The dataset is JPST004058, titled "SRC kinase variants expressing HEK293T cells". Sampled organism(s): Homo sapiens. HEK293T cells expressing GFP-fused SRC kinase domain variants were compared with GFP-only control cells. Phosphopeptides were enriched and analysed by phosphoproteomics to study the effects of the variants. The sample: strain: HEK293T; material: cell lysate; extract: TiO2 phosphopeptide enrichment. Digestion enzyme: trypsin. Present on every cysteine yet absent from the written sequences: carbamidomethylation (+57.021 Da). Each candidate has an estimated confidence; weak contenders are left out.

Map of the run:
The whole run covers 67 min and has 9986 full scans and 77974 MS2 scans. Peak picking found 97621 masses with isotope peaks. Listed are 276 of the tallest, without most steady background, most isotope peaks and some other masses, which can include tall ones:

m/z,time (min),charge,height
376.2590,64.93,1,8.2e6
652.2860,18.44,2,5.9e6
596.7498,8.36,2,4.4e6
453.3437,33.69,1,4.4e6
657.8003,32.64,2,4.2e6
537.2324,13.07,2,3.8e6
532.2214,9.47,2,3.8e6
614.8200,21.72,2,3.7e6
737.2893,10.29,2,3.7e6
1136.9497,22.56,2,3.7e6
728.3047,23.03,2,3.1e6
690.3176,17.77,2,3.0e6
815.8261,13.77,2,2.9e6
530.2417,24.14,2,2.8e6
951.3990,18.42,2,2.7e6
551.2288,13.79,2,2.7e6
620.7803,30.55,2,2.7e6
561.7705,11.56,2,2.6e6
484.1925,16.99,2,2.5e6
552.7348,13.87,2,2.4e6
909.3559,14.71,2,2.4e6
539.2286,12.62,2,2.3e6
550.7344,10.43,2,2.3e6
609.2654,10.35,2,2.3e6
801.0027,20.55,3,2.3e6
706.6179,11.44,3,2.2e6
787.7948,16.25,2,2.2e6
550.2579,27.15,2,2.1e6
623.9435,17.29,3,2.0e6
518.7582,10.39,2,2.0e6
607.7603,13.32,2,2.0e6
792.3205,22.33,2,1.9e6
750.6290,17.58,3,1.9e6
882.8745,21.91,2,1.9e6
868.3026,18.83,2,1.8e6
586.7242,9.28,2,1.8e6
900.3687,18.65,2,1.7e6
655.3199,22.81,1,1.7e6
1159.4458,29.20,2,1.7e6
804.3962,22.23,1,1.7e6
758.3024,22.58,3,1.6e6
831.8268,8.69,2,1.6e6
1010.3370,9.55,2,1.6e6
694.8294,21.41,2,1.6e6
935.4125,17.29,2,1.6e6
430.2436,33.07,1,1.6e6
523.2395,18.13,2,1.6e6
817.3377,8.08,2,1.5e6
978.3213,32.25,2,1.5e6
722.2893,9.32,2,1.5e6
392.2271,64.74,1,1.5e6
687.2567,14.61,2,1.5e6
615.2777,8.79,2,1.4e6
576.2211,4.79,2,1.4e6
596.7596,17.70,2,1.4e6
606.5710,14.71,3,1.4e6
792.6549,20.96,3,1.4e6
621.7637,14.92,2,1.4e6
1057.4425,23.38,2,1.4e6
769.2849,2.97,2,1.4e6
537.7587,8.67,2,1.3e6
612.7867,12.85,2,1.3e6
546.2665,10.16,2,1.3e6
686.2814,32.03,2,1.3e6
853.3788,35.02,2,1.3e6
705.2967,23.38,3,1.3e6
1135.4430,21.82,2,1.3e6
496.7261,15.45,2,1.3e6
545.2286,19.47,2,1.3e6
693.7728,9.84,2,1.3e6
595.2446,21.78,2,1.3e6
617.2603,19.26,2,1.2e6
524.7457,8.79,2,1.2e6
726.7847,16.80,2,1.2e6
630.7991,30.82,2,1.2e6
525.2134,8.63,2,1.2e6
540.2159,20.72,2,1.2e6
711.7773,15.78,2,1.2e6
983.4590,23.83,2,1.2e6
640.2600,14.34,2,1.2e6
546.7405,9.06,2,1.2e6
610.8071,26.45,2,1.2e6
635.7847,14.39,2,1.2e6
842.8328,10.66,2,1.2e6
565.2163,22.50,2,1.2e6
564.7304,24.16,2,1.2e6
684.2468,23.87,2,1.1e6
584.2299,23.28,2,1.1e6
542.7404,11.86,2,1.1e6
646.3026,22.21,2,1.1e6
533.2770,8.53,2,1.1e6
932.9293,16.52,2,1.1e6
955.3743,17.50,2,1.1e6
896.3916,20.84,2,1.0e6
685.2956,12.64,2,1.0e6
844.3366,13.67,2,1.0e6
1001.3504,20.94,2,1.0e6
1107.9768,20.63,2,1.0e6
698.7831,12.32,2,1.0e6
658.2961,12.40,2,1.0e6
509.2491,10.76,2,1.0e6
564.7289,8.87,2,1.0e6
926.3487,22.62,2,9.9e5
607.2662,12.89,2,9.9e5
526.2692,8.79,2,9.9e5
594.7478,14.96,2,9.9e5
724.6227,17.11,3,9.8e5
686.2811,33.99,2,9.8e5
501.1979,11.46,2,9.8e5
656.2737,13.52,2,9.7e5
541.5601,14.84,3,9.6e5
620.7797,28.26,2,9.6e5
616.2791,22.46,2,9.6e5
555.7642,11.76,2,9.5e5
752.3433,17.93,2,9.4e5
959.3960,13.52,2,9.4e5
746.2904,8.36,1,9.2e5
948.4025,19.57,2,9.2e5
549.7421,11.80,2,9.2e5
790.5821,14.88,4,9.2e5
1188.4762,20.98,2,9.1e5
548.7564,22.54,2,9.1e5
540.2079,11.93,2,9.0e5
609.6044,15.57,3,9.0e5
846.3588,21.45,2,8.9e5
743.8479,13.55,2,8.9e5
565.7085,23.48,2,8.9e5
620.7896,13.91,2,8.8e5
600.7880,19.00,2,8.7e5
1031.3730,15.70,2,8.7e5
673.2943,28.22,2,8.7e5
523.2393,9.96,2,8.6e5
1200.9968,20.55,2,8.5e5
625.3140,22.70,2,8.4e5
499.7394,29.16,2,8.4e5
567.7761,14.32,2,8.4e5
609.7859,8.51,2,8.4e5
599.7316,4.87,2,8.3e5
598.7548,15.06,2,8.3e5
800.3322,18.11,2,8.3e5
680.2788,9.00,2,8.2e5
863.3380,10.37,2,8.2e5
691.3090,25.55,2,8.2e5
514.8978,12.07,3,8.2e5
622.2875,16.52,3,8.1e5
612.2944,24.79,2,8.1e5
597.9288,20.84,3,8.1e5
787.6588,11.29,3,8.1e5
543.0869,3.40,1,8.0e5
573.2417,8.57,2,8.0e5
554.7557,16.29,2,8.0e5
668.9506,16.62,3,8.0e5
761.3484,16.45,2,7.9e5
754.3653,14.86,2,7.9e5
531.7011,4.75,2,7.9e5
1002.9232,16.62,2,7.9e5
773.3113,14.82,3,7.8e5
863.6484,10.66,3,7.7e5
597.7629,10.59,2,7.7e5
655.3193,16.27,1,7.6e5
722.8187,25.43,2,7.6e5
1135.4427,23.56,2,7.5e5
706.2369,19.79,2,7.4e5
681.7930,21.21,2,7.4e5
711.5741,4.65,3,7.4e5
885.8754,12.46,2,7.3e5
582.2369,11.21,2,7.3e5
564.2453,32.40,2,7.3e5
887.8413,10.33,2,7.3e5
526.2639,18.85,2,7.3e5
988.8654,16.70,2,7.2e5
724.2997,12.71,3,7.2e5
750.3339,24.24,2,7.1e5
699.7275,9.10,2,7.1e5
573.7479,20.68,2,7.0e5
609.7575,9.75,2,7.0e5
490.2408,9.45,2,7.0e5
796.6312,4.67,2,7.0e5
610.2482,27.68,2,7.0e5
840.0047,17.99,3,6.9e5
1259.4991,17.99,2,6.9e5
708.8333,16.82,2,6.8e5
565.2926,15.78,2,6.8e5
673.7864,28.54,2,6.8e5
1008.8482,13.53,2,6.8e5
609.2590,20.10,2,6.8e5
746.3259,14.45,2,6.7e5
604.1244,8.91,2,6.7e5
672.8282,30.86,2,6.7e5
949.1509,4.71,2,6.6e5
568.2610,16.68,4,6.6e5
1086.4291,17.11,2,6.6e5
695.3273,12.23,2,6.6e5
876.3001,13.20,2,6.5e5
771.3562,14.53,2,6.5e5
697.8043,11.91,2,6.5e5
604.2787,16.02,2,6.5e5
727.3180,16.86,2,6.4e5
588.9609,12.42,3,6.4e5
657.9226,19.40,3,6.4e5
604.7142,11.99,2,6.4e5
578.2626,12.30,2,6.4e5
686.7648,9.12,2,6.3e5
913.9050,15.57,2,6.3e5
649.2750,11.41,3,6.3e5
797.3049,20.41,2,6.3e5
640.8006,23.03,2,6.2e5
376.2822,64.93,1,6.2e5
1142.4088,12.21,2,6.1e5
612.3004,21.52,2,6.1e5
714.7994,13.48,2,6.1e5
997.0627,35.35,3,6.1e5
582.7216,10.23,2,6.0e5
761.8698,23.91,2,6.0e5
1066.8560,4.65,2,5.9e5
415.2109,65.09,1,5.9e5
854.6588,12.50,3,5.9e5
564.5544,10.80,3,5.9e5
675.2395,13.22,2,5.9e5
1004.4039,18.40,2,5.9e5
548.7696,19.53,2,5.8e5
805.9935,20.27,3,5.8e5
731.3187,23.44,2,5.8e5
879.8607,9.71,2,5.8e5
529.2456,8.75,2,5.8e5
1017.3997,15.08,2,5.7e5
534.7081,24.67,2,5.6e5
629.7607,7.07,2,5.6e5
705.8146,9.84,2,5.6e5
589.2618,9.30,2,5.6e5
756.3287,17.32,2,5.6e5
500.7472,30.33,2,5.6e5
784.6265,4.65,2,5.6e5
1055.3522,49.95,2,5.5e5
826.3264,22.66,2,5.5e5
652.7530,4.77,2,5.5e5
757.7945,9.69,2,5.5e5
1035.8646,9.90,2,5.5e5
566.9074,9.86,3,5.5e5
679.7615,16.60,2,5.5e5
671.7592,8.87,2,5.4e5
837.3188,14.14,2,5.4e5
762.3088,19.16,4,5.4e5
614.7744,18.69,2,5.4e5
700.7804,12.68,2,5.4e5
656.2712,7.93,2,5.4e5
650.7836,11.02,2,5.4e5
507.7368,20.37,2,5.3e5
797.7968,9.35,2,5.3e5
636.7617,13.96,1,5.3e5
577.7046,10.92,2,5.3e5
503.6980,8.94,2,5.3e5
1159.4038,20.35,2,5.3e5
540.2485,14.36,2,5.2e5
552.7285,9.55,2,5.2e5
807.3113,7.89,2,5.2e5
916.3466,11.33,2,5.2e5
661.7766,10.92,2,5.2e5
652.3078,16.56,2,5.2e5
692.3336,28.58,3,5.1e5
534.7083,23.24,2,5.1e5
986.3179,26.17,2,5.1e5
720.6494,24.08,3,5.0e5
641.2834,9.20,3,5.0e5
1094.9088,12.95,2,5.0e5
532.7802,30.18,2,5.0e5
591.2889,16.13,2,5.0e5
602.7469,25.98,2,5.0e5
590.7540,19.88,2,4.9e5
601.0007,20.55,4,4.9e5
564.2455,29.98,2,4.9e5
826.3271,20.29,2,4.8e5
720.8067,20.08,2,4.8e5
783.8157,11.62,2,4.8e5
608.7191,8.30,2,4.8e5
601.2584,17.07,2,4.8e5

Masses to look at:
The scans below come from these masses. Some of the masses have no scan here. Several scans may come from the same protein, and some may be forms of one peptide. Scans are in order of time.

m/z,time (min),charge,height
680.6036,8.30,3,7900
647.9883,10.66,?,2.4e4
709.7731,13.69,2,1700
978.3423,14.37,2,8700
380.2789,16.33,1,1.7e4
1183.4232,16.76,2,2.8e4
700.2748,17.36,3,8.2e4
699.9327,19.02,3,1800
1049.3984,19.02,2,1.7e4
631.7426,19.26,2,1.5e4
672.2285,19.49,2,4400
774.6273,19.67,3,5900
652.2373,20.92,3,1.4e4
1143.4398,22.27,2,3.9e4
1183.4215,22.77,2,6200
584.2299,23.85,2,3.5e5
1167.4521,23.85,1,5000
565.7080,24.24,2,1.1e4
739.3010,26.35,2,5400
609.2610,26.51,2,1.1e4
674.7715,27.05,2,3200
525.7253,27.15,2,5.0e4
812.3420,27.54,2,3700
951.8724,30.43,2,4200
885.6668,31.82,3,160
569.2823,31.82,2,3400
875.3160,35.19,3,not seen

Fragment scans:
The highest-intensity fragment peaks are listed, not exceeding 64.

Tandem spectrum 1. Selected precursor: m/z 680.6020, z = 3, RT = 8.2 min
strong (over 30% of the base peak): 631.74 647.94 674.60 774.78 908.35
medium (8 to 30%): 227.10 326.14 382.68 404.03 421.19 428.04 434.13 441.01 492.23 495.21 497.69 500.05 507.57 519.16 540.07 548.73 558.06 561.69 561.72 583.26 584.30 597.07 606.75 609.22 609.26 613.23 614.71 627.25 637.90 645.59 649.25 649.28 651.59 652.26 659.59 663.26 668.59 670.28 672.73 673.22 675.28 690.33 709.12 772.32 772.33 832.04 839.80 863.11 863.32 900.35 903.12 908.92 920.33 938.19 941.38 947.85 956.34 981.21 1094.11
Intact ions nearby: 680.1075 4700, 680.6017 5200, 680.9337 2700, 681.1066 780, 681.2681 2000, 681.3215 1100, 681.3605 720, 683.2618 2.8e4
Peptide: SHTGDRPY(+79.97)QCEHAGCGK, 90%
Peak identities: {"b3": 326.14, "y4": 421.19, "y5": 492.23, "b8²⁺": 497.69, "b9²⁺": 561.72, "precursor-H3PO4³⁺": 647.94, "y16³⁺": 651.59, "precursor-H2O³⁺": 674.60, "b12²⁺": 774.78, "y8-H2O": 900.35, "y15²⁺": 908.35}

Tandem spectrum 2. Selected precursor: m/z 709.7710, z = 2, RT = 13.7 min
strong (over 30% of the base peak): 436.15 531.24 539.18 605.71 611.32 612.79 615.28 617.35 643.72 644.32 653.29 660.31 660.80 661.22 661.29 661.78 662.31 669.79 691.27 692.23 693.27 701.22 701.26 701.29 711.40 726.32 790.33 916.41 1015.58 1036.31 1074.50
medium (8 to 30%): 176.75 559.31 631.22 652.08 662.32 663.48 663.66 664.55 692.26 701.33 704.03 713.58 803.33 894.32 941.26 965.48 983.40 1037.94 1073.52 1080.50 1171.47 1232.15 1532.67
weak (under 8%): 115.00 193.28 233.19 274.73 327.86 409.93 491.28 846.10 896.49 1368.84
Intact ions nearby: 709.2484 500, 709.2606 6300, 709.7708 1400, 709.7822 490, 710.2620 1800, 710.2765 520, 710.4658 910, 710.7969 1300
Peptide: CSSTPCS(+79.97)PMRR, 90%
Peak identities: {"b4": 436.15, "y4": 559.31, "precursor-NH3²⁺": 701.26, "y5": 726.32, "y7": 983.40, "y9": 1171.47}

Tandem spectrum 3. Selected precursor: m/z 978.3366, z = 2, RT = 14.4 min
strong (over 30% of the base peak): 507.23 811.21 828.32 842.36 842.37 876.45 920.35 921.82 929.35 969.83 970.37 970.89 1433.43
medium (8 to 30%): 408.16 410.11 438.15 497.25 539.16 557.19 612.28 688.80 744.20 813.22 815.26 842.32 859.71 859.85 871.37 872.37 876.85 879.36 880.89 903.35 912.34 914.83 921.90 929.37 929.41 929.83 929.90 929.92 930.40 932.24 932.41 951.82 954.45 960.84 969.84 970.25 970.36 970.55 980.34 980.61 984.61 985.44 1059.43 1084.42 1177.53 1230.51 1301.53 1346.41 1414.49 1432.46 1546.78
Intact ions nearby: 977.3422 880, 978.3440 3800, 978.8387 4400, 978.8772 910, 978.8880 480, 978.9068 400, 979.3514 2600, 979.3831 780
Peptide: GGHSSVSTESES(+79.97)SSFHS(+79.97)S, 45%; else GGHSSVSTESESS(+79.97)SFHS(+79.97)S, 15%; else GGHSSVSTES(+79.97)ESSSFHS(+79.97)S, 15%; else GGHSSVSTESESSS(+79.97)FHS(+79.97)S, 10%; else something unlisted, 15%
Peak identities, assuming the first: {"b5-H2O": 408.16, "y3": 410.11, "b6-H2O": 507.23, "y4-H2O": 539.16, "y4": 557.19, "b7": 612.28, "b16²⁺": 842.32, "b9": 842.36, "b17-H3PO4²⁺": 876.85, "precursor-H3PO4²⁺": 929.35, "b10": 929.41, "precursor-NH3²⁺": 969.83, "b14-H3PO4": 1301.53}

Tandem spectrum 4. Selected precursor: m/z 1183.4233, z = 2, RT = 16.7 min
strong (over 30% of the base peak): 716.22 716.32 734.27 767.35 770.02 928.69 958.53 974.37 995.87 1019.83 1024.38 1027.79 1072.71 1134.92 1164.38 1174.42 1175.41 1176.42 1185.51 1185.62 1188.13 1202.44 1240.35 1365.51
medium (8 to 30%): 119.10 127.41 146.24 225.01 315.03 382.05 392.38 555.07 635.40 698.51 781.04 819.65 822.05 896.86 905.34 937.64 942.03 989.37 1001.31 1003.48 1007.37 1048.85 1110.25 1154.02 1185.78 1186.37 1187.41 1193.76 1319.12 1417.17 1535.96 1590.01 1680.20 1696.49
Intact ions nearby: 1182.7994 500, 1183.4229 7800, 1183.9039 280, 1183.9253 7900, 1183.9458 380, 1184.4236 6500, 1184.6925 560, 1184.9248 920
Peptide: NM(+15.99)GGPY(+79.97)GGGNYGPGGS(+79.97)GGSGGYGGR, 25%; else NM(+15.99)GGPY(+79.97)GGGNYGPGGSGGSGGY(+79.97)GGR, 25%; else NM(+15.99)GGPYGGGNY(+79.97)GPGGS(+79.97)GGSGGYGGR, 15%; else NM(+15.99)GGPY(+79.97)GGGNY(+79.97)GPGGSGGSGGYGGR, 10%; else something unlisted, 25%
Peak identities, assuming the first: {"b6": 716.22, "y9": 767.35, "y21²⁺": 995.87, "b10": 1001.31, "y22²⁺": 1024.38, "b11": 1164.38, "precursor-H2O²⁺": 1174.42, "y14": 1202.44, "y15": 1365.51, "b18-NH3": 1696.49}

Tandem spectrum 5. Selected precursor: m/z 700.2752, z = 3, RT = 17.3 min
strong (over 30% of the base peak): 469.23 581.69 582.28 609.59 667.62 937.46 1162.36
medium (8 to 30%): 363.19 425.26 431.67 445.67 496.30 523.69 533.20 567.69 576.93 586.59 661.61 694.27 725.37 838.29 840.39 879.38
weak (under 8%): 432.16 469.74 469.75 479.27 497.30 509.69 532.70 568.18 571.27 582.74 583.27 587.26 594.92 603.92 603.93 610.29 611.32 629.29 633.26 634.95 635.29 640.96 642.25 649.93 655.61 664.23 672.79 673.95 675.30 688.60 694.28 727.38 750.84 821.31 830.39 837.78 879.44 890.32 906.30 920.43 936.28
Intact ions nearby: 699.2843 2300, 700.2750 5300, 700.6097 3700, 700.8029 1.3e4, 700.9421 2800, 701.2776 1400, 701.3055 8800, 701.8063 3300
Peptide: SSS(+79.97)PCRT(+79.97)PEPDNDAHLR, 45%; else S(+79.97)SSPCRT(+79.97)PEPDNDAHLR, 35%; else SS(+79.97)SPCRT(+79.97)PEPDNDAHLR, 15%
Peak identities, assuming the first: {"y6²⁺": 363.19, "y3": 425.26, "y8²⁺": 469.23, "y4-NH3": 479.27, "y4": 496.30, "b9-H3PO4²⁺": 532.70, "b9²⁺": 581.69, "y10²⁺": 582.28, "y14³⁺": 586.59, "y5": 611.32, "precursor-H3PO4³⁺": 667.62, "y11²⁺": 672.79, "precursor-H2O³⁺": 694.27, "y6": 725.37, "y12²⁺": 750.84, "int. PCRT(+79.97)PE": 821.31, "y14-H3PO4²⁺": 830.39, "b14²⁺": 837.78, "b7-H3PO4": 838.29, "y7": 840.39, "y14²⁺": 879.38, "b15²⁺": 906.30, "y8-NH3": 920.43, "b7": 936.28, "y8": 937.46, "b9": 1162.36}

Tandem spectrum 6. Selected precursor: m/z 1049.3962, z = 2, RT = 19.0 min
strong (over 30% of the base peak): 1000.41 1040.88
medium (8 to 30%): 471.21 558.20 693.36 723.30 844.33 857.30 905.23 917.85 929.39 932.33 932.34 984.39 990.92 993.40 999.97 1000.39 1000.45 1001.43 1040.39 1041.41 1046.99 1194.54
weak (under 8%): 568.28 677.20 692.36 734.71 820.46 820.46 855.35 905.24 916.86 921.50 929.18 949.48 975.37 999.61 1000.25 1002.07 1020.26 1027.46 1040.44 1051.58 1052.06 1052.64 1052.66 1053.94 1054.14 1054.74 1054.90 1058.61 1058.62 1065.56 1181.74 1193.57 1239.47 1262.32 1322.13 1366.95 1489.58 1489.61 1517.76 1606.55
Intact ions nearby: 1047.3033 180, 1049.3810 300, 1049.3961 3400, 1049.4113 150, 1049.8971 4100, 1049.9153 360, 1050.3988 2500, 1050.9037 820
Peptide: YAKESLKEEDES(+79.97)DDDNM, 99%
Peak identities: {"b6": 692.36, "b7": 820.46, "y7": 905.23, "b15²⁺": 917.85, "y15²⁺": 932.34, "precursor-H3PO4²⁺": 1000.41, "y8": 1020.26, "precursor-H2O²⁺": 1040.39, "precursor-NH3²⁺": 1040.88, "b10": 1193.57, "b12": 1489.61, "y13": 1606.55}

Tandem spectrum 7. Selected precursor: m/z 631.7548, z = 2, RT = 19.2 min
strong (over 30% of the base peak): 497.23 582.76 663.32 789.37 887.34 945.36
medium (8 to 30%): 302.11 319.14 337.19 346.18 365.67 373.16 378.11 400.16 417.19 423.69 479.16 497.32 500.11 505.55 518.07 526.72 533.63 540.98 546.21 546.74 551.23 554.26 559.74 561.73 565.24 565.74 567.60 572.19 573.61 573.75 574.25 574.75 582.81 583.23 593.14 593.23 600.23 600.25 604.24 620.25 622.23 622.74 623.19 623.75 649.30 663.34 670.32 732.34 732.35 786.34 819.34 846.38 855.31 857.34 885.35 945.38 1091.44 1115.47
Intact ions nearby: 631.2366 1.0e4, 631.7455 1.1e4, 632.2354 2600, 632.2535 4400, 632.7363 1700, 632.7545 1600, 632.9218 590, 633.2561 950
Peptide: GNFGGS(+79.97)PGYGGGR, 99%
Peak identities: {"b3-NH3": 302.11, "b3": 319.14, "y4": 346.18, "y10-H3PO4²⁺": 423.69, "y11-H3PO4²⁺": 497.23, "y11²⁺": 546.21, "y12-H3PO4²⁺": 554.26, "precursor-H3PO4²⁺": 582.76, "precursor-H2O²⁺": 622.74, "y7": 663.32, "y8-H3PO4": 732.35, "y9-H3PO4": 789.37, "b9-H3PO4": 819.34, "y10-H3PO4": 846.38, "y9": 887.34, "y11": 1091.44}

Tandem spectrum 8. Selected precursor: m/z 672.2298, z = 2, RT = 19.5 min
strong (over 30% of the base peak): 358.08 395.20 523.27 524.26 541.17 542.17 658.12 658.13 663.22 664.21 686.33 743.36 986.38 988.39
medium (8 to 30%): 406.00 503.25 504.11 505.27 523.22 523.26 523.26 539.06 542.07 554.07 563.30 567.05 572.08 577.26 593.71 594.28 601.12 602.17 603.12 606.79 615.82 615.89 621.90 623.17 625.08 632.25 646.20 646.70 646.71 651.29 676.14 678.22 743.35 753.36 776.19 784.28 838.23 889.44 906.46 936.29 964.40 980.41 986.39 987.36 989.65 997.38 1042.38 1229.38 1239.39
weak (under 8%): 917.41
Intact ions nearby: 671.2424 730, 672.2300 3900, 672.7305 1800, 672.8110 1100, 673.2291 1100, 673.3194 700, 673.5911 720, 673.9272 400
Peptide: NY(+79.97)Y(+79.97)GYQGYR, 99%
Peak identities: {"b2": 358.08, "y3": 395.20, "y4": 523.26, "b3": 601.12, "b4": 658.13, "precursor-H2O²⁺": 663.22, "y5": 686.33, "y6": 743.35, "y7": 986.38}

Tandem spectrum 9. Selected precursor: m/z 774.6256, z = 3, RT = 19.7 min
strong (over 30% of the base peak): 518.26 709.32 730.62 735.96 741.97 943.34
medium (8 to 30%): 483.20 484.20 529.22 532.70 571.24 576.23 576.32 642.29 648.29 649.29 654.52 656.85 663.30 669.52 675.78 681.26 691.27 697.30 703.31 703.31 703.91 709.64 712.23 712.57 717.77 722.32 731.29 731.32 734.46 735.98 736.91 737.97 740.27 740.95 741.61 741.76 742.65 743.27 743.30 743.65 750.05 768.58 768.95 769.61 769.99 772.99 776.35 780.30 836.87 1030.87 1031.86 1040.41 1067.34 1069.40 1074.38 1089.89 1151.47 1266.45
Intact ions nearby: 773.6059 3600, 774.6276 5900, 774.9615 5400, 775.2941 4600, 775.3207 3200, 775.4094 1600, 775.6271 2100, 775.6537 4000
Peptide: ETQTHENMS(+79.97)QLS(+79.97)EEEQNK, 40%; else ETQT(+79.97)HENMSQLS(+79.97)EEEQNK, 25%; else ET(+79.97)QTHENMSQLS(+79.97)EEEQNK, 20%
Peak identities, assuming the first: {"y4": 518.26, "b11-H2O²⁺": 681.26, "y11²⁺": 741.76, "precursor-H3PO4³⁺": 741.97, "precursor-NH3³⁺": 768.95, "y6": 776.35, "y7": 943.34, "b9-H3PO4": 1040.41, "b10": 1266.45}

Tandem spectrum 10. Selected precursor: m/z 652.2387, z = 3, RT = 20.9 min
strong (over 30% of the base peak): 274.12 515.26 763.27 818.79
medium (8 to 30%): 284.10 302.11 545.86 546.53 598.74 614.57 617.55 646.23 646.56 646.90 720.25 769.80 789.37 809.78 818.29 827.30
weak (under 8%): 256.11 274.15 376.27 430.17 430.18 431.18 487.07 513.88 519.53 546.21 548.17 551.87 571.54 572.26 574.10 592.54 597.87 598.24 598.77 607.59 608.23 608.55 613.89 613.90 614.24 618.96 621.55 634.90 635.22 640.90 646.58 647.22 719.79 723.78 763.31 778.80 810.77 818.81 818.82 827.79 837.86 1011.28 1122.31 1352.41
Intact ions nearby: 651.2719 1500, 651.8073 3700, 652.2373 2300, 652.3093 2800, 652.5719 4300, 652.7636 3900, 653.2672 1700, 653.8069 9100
Peptide: DWQSY(+79.97)YY(+79.97)HHPQDR, 50%; else DWQSY(+79.97)Y(+79.97)YHHPQDR, 40%
Peak identities, assuming the first: {"a2": 274.12, "b2-H2O": 284.10, "b2": 302.11, "b3": 430.18, "y4": 515.26, "y8²⁺": 598.24, "y8²⁺ isotope": 598.74, "y12³⁺": 613.89, "precursor-H2O³⁺": 646.23, "precursor-NH3³⁺": 646.56, "y10²⁺": 763.27, "y6": 789.37, "y11-H2O²⁺": 818.29, "y11-NH3²⁺": 818.79, "y11²⁺": 827.30}

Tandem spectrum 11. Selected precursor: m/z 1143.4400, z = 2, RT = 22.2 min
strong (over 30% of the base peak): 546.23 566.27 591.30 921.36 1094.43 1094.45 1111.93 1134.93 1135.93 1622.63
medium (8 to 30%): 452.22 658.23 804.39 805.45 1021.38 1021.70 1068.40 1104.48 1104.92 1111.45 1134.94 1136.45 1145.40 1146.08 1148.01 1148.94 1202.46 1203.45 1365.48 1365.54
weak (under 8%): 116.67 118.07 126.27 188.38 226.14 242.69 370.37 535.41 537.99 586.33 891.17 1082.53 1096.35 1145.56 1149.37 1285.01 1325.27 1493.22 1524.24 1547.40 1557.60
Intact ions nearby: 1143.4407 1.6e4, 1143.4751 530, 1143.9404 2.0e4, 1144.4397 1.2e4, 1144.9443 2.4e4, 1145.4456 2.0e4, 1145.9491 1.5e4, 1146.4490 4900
Peptide: NM(+15.99)GGPYGGGNYGPGGSGGS(+79.97)GGYGGR, 45%; else NM(+15.99)GGPYGGGNYGPGGS(+79.97)GGSGGYGGR, 15%; else something unlisted, 40%
Peak identities, assuming the first: {"y4": 452.22, "int. PYGGGN": 546.23, "y6": 566.27, "b10": 921.36, "precursor-H3PO4²⁺": 1094.45, "y14-H3PO4": 1104.48, "precursor-NH3²⁺": 1134.93, "y14": 1202.46, "y15": 1365.54, "b19-H3PO4": 1622.63}

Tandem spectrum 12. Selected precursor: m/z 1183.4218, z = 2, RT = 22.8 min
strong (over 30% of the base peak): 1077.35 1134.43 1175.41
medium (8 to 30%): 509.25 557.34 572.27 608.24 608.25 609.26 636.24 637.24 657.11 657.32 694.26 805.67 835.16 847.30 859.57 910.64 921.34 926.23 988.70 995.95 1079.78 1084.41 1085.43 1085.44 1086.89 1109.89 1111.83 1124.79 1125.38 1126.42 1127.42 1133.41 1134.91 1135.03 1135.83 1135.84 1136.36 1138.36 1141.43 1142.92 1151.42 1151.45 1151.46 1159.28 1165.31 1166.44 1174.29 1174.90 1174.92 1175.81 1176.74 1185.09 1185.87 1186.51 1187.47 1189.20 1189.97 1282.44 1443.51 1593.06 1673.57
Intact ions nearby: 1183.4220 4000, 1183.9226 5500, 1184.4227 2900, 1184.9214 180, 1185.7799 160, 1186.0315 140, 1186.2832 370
Peptide: NM(+15.99)GGPYGGGNYGPGGS(+79.97)GGSGGY(+79.97)GGR, 45%; else NM(+15.99)GGPYGGGNYGPGGS(+79.97)GGS(+79.97)GGYGGR, 40%; else NM(+15.99)GGPYGGGNYGPGGSGGS(+79.97)GGY(+79.97)GGR, 5%
Peak identities, assuming the first: {"a6": 608.25, "b6": 636.24, "y9": 847.30, "b10": 921.34, "b11": 1084.41, "y13-H3PO4": 1127.42, "precursor-H3PO4²⁺": 1134.43, "b12": 1141.43, "precursor-CH4SO²⁺": 1151.42, "precursor-NH3²⁺": 1174.90, "precursor-NH3²⁺ isotope": 1175.41, "y14": 1282.44, "y18": 1673.57}

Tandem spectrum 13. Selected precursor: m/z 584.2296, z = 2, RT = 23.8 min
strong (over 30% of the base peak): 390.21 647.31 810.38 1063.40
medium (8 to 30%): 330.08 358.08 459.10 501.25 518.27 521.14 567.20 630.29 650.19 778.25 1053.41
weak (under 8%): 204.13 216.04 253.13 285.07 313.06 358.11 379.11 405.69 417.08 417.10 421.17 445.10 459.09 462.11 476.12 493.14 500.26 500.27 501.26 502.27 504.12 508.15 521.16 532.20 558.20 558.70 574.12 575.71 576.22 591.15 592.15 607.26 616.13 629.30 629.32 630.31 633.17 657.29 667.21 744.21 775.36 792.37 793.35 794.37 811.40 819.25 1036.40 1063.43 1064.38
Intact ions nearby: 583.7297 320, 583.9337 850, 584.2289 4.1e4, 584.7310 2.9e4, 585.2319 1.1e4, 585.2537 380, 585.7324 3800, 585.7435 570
Peptide: NY(+79.97)YEQWGK, 99%
Peak identities: {"y2": 204.13, "a2": 330.08, "b2": 358.08, "y3": 390.21, "y6²⁺": 405.69, "int. YEQ": 421.17, "a3": 493.14, "y4-H2O": 500.26, "y4-NH3": 501.25, "b3-NH3": 504.12, "y4": 518.27, "b3": 521.14, "precursor-NH3²⁺": 575.71, "precursor-NH3²⁺ isotope": 576.22, "y5-H2O": 629.30, "y5-NH3": 630.29, "b4-NH3": 633.17, "y5": 647.31, "b4": 650.19, "b5": 778.25, "y6-H2O": 792.37, "y6-NH3": 793.35, "y6": 810.38, "y7-NH3": 1036.40, "y7": 1053.41}

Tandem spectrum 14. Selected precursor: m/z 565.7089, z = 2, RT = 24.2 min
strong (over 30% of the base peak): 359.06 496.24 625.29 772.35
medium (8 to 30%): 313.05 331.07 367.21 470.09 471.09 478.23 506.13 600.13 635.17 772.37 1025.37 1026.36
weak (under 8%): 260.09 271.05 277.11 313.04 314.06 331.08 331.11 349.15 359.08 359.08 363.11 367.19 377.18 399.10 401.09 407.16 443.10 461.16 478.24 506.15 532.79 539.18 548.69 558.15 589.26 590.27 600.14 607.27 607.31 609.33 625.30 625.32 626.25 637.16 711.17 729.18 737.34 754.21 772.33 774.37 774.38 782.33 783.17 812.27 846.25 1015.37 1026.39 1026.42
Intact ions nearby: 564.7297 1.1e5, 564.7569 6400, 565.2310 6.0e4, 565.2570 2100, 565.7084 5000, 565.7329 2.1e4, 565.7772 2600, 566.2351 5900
Peptide: DY(+79.97)FEEYGK, 99%
Peak identities: {"a2": 331.07, "b2": 359.06, "y3": 367.19, "y4-H2O": 478.23, "y4": 496.24, "b3": 506.13, "y5-H2O": 607.27, "y5": 625.29, "b4": 635.17, "y6": 772.35, "y7": 1015.37}

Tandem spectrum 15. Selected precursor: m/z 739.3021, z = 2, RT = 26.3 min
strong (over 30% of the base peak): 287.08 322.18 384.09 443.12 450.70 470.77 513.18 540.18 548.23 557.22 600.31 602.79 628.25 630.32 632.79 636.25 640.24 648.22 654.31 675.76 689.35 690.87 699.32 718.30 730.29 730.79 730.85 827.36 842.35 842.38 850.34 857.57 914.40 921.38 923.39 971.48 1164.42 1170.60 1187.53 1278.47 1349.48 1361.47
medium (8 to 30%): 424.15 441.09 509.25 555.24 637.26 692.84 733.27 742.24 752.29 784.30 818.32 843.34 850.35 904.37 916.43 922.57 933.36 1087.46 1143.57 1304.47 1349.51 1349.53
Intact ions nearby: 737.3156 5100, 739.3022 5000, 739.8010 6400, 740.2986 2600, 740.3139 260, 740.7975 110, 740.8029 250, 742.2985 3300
Peptide: KANY(+79.97)AVDAY(+79.97)FR, 99%
Peak identities: {"b4": 557.22, "b5": 628.25, "y4": 636.25, "precursor-H2O²⁺": 730.29, "precursor-NH3²⁺": 730.79, "y5-H2O": 733.27, "b7": 842.35, "y6": 850.35, "y7-NH3": 904.37, "y7": 921.38, "y8": 1164.42, "y9": 1278.47, "y10": 1349.51}

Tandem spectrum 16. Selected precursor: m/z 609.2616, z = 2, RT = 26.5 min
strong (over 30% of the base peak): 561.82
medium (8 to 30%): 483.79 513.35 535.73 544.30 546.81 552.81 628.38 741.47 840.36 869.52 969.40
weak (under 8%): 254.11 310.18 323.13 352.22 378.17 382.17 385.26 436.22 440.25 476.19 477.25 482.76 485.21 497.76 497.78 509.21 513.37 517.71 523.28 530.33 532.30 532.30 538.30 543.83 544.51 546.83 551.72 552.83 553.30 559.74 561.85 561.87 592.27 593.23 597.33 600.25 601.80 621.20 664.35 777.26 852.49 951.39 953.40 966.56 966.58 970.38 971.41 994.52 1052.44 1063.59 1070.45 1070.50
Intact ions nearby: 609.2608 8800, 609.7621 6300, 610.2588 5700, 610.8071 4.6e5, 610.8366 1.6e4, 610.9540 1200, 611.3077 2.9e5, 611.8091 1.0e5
Peptide: FTEY(+79.97)SSLYK, 99%
Peak identities: {"y2": 310.18, "b3": 378.17, "y7-H2O²⁺": 476.19, "y7²⁺": 485.21, "y8²⁺": 535.73, "y5": 597.33, "precursor-H2O²⁺": 600.25, "b4": 621.20, "b6-H2O": 777.26, "y6": 840.36, "y7-H2O": 951.39, "y7": 969.40, "y8-H2O": 1052.44, "y8": 1070.45}

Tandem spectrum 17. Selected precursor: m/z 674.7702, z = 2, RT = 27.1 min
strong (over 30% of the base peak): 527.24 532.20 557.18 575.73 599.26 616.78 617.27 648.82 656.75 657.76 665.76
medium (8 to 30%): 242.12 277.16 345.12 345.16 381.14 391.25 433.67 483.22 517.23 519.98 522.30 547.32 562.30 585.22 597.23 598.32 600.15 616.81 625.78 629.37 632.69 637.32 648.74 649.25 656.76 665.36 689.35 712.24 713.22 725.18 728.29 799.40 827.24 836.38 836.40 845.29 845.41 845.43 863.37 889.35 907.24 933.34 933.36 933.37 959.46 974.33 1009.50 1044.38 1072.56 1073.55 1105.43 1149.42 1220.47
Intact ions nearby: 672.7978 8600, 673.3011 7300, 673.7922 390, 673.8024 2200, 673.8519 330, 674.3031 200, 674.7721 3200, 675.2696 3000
Peptide: QASES(+79.97)EDDFIK, 90%
Peak identities: {"precursor-H3PO4²⁺": 625.78, "y5": 637.32, "precursor-H2O²⁺": 665.76, "b7": 827.24, "y7": 933.36, "y9": 1149.42, "y10": 1220.47}

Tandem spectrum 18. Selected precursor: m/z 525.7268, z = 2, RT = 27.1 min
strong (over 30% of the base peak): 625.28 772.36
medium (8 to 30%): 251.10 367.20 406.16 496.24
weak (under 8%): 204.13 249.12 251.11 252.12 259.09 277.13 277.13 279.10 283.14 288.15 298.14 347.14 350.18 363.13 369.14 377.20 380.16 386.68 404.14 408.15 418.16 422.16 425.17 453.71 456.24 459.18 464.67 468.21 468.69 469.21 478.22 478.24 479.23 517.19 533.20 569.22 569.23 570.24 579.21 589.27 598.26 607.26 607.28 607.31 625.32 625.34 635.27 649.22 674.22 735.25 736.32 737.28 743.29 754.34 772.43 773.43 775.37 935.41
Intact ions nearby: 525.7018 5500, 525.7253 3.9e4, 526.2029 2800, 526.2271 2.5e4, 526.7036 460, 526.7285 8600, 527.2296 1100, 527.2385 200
Compared with scan 14, this peptide measures about 79.96 Da lighter. Shared peaks include scan 14's y3, y4, y5 and y6. Moved by the same mass: scan 14's b2 to 279.10, y7 to 935.41.
Peptide: DYFEEYGK, 99%
Peak identities: {"a2": 251.10, "b2": 279.10, "y3": 367.20, "y6²⁺": 386.68, "int. EEY-H2O": 404.14, "int. FEE": 406.16, "b3-H2O": 408.15, "int. EEY": 422.16, "y7²⁺": 468.21, "y4-H2O": 478.22, "y4": 496.24, "int. YFEE": 569.22, "y5": 625.28, "y6-H2O": 754.34, "y6": 772.36, "y7": 935.41}

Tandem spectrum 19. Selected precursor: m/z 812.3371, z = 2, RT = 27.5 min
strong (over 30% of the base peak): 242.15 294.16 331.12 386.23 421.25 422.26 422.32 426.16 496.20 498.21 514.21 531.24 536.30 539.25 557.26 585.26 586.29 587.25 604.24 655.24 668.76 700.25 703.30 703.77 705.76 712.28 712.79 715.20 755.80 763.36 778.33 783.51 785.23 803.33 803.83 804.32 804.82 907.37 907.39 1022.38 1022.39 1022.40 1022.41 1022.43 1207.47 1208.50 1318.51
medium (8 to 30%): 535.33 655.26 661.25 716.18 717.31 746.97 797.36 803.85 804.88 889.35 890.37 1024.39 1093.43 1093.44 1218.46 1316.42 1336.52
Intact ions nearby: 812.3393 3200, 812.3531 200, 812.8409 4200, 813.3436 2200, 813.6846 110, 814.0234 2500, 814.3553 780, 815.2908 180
Peptide: LSSENADEY(+79.97)NFVR, 99%
Peak identities: {"int. SEN": 331.12, "y3": 421.25, "b5-NH3": 514.21, "b5": 531.24, "y9²⁺": 604.24, "y10²⁺": 668.76, "y11-NH3²⁺": 703.77, "y11²⁺": 712.28, "b7": 717.31, "y12²⁺": 755.80, "precursor-H3PO4²⁺": 763.36, "y5": 778.33, "precursor-H2O²⁺": 803.33, "precursor-NH3²⁺": 803.83, "y6-H2O": 889.35, "y6": 907.37, "y7": 1022.40, "y8": 1093.44, "y9": 1207.47, "y10-H2O": 1318.51, "y10": 1336.52}

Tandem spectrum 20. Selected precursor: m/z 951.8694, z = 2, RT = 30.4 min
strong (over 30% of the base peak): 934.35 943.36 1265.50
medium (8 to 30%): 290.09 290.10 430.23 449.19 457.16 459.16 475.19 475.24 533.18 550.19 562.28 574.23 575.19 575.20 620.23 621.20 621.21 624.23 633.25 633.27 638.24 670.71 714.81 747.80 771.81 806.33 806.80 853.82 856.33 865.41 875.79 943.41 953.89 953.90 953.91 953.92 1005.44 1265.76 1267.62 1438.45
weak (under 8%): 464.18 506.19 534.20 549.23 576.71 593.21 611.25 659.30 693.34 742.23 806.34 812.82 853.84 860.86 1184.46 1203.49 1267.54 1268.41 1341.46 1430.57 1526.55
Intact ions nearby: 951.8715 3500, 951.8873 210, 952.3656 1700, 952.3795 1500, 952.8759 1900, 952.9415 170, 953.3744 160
Peptide: SSDANYPAYY(+79.97)ESWNR, 98%
Peak identities: {"b3": 290.10, "int. DANY": 464.18, "y3": 475.24, "y4": 562.28, "int. PAYY(+79.97)": 575.19, "b6-H2O": 620.23, "b6-NH3": 621.21, "y9²⁺": 633.25, "b6": 638.24, "y11²⁺": 771.81, "b8": 806.33, "y13-NH3²⁺": 856.33, "y6": 934.35, "precursor-NH3²⁺": 943.36, "y9": 1265.50, "b11": 1341.46}

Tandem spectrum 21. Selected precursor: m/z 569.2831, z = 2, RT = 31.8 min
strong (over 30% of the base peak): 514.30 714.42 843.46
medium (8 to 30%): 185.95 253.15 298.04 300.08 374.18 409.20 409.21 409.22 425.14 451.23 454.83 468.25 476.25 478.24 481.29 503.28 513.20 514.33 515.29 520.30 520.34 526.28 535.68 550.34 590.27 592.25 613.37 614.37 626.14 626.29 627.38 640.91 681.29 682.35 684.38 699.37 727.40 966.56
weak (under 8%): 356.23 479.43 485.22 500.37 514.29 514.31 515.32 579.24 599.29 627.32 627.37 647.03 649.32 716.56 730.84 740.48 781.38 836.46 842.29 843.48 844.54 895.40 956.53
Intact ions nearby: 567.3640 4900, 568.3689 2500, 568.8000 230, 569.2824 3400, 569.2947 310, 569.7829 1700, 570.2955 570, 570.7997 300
Peptide: T(+79.97)LETVPLER, 99%
Peak identities: {"y4": 514.30, "precursor-H3PO4²⁺": 520.30, "b5-H3PO4": 526.28, "y5": 613.37, "y6": 714.42, "y7": 843.46, "y8": 956.53}

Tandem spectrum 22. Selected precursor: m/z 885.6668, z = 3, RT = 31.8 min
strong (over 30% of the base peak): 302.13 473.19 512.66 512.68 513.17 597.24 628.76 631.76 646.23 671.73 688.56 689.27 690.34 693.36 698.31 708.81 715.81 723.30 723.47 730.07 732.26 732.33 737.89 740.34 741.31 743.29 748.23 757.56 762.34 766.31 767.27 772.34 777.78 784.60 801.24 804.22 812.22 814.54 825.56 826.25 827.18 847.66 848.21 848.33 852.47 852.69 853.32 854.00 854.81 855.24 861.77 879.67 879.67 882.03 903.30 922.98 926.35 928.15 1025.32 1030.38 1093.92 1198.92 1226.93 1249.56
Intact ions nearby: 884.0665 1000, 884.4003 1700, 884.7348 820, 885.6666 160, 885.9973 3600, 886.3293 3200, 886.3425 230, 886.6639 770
Peptide: GFGDGYNGYGGGPGGGNFGGS(+79.97)PGY(+79.97)GGGR, 50%; else GFGDGY(+79.97)NGYGGGPGGGNFGGSPGY(+79.97)GGGR, 5%; else something unlisted, 45%
Peak identities, assuming the first: {"y10²⁺": 512.66, "y10²⁺ isotope": 513.17, "y6": 646.23, "y13²⁺": 671.73, "y7": 743.29, "precursor-H2O³⁺": 879.67, "y10-H3PO4": 926.35}

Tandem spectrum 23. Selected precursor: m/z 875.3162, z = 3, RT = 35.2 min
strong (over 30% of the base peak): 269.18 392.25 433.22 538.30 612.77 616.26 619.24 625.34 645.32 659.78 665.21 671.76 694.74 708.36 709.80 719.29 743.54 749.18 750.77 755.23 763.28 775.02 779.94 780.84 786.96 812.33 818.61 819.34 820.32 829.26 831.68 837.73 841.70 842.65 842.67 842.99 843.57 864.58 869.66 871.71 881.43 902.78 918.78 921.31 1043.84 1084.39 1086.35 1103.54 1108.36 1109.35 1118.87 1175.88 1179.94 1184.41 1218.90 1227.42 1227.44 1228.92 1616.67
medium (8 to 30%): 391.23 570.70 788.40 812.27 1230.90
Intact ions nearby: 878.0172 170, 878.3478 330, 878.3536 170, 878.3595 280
Peptide: AVSGY(+79.97)QSHDDSSDNS(+79.97)ECSFPFK, 40%; else AVSGYQS(+79.97)HDDSSDNS(+79.97)ECSFPFK, 15%; else AVS(+79.97)GYQSHDDSSDNS(+79.97)ECSFPFK, 5%; else something unlisted, 40%
Peak identities, assuming the first: {"y3": 391.23, "y4": 538.30, "b10²⁺": 570.70, "y5": 625.34, "b14-H2O²⁺": 763.28, "y20³⁺": 818.61, "precursor-H3PO4³⁺": 842.65, "precursor-H3PO4³⁺ isotope": 842.99, "precursor-NH3³⁺": 869.66, "b18²⁺": 1043.84, "b19-H2O²⁺": 1108.36, "y20-NH3²⁺": 1218.90, "y20²⁺": 1227.42, "b11": 1227.44, "b21-NH3²⁺": 1230.90}

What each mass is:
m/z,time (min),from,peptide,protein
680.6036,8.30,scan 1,SHTGDRPY(+79.97)QCEHAGCGK,ZNF143
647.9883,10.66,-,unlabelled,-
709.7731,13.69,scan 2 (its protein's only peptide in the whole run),CSSTPCS(+79.97)PMRR,MACIR (rests on one peptide)
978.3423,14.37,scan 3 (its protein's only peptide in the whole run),GGHSSVSTESES(+79.97)SSFHS(+79.97)S (site uncertain),CXCR4 (rests on one peptide)
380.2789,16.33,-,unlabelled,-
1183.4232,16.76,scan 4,NM(+15.99)GGPY(+79.97)GGGNYGPGGS(+79.97)GGSGGYGGR (only a guess),"HNRNPA2B1, if the peptide is right"
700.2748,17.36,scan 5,SSS(+79.97)PCRT(+79.97)PEPDNDAHLR (site uncertain),USP20
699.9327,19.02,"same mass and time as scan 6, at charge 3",YAKESLKEEDES(+79.97)DDDNM,PSMA3
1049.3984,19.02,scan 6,YAKESLKEEDES(+79.97)DDDNM,PSMA3
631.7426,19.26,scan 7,GNFGGS(+79.97)PGYGGGR,HNRNPA2B1
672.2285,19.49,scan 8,NY(+79.97)Y(+79.97)GYQGYR,HNRNPUL2
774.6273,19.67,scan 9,ETQTHENMS(+79.97)QLS(+79.97)EEEQNK (site uncertain),SLC4A1AP
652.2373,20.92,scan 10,DWQSY(+79.97)YY(+79.97)HHPQDR (site uncertain),HNRNPUL2
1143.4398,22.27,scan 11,NM(+15.99)GGPYGGGNYGPGGSGGS(+79.97)GGYGGR (only a guess),"HNRNPA2B1, if the peptide is right"
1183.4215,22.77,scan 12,NM(+15.99)GGPYGGGNYGPGGS(+79.97)GGSGGY(+79.97)GGR (site uncertain),HNRNPA2B1
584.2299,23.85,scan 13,NY(+79.97)YEQWGK,HNRNPA2B1
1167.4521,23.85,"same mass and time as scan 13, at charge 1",NY(+79.97)YEQWGK,HNRNPA2B1
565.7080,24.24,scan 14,DY(+79.97)FEEYGK,HNRNPA2B1
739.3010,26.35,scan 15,KANY(+79.97)AVDAY(+79.97)FR,SMARCA5 (or a close relative)
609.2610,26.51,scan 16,FTEY(+79.97)SSLYK,ZNF143 (or a close relative)
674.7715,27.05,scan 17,QASES(+79.97)EDDFIK,UBN1
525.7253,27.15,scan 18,DYFEEYGK,HNRNPA2B1
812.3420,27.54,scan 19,LSSENADEY(+79.97)NFVR,HIPK1
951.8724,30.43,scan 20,SSDANYPAYY(+79.97)ESWNR,SETD1A
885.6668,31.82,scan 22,GFGDGYNGYGGGPGGGNFGGS(+79.97)PGY(+79.97)GGGR (uncertain),"HNRNPA2B1, if the peptide is right"
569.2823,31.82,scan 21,T(+79.97)LETVPLER,HNRNPA2B1
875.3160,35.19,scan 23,AVSGY(+79.97)QSHDDSSDNS(+79.97)ECSFPFK (only a guess),"ZMYM2, if the peptide is right"

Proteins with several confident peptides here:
- Scans 1 and 16: 2 peptides of Zinc finger protein 143 (ZNF143, P52747). These scans cover residues 260-276 and 398-406 of its 638 residues. 1 of the peptides could also come from a close relative.
- Scans 7, 12, 13, 14, 18 and 21: 5 peptides of Heterogeneous nuclear ribonucleoproteins A2/B1 (HNRNPA2B1, P22626). These scans cover residues 4-12, 39-46, 130-137, 254-266 and 326-350 of its 353 residues. Scans 4, 11 and 22 may belong here too.
- Scans 8 and 10: 2 peptides of Heterogeneous nuclear ribonucleoprotein U-like protein 2 (HNRNPUL2, Q1KMD3). These scans cover residues 721-733 and 739-747 of its 747 residues.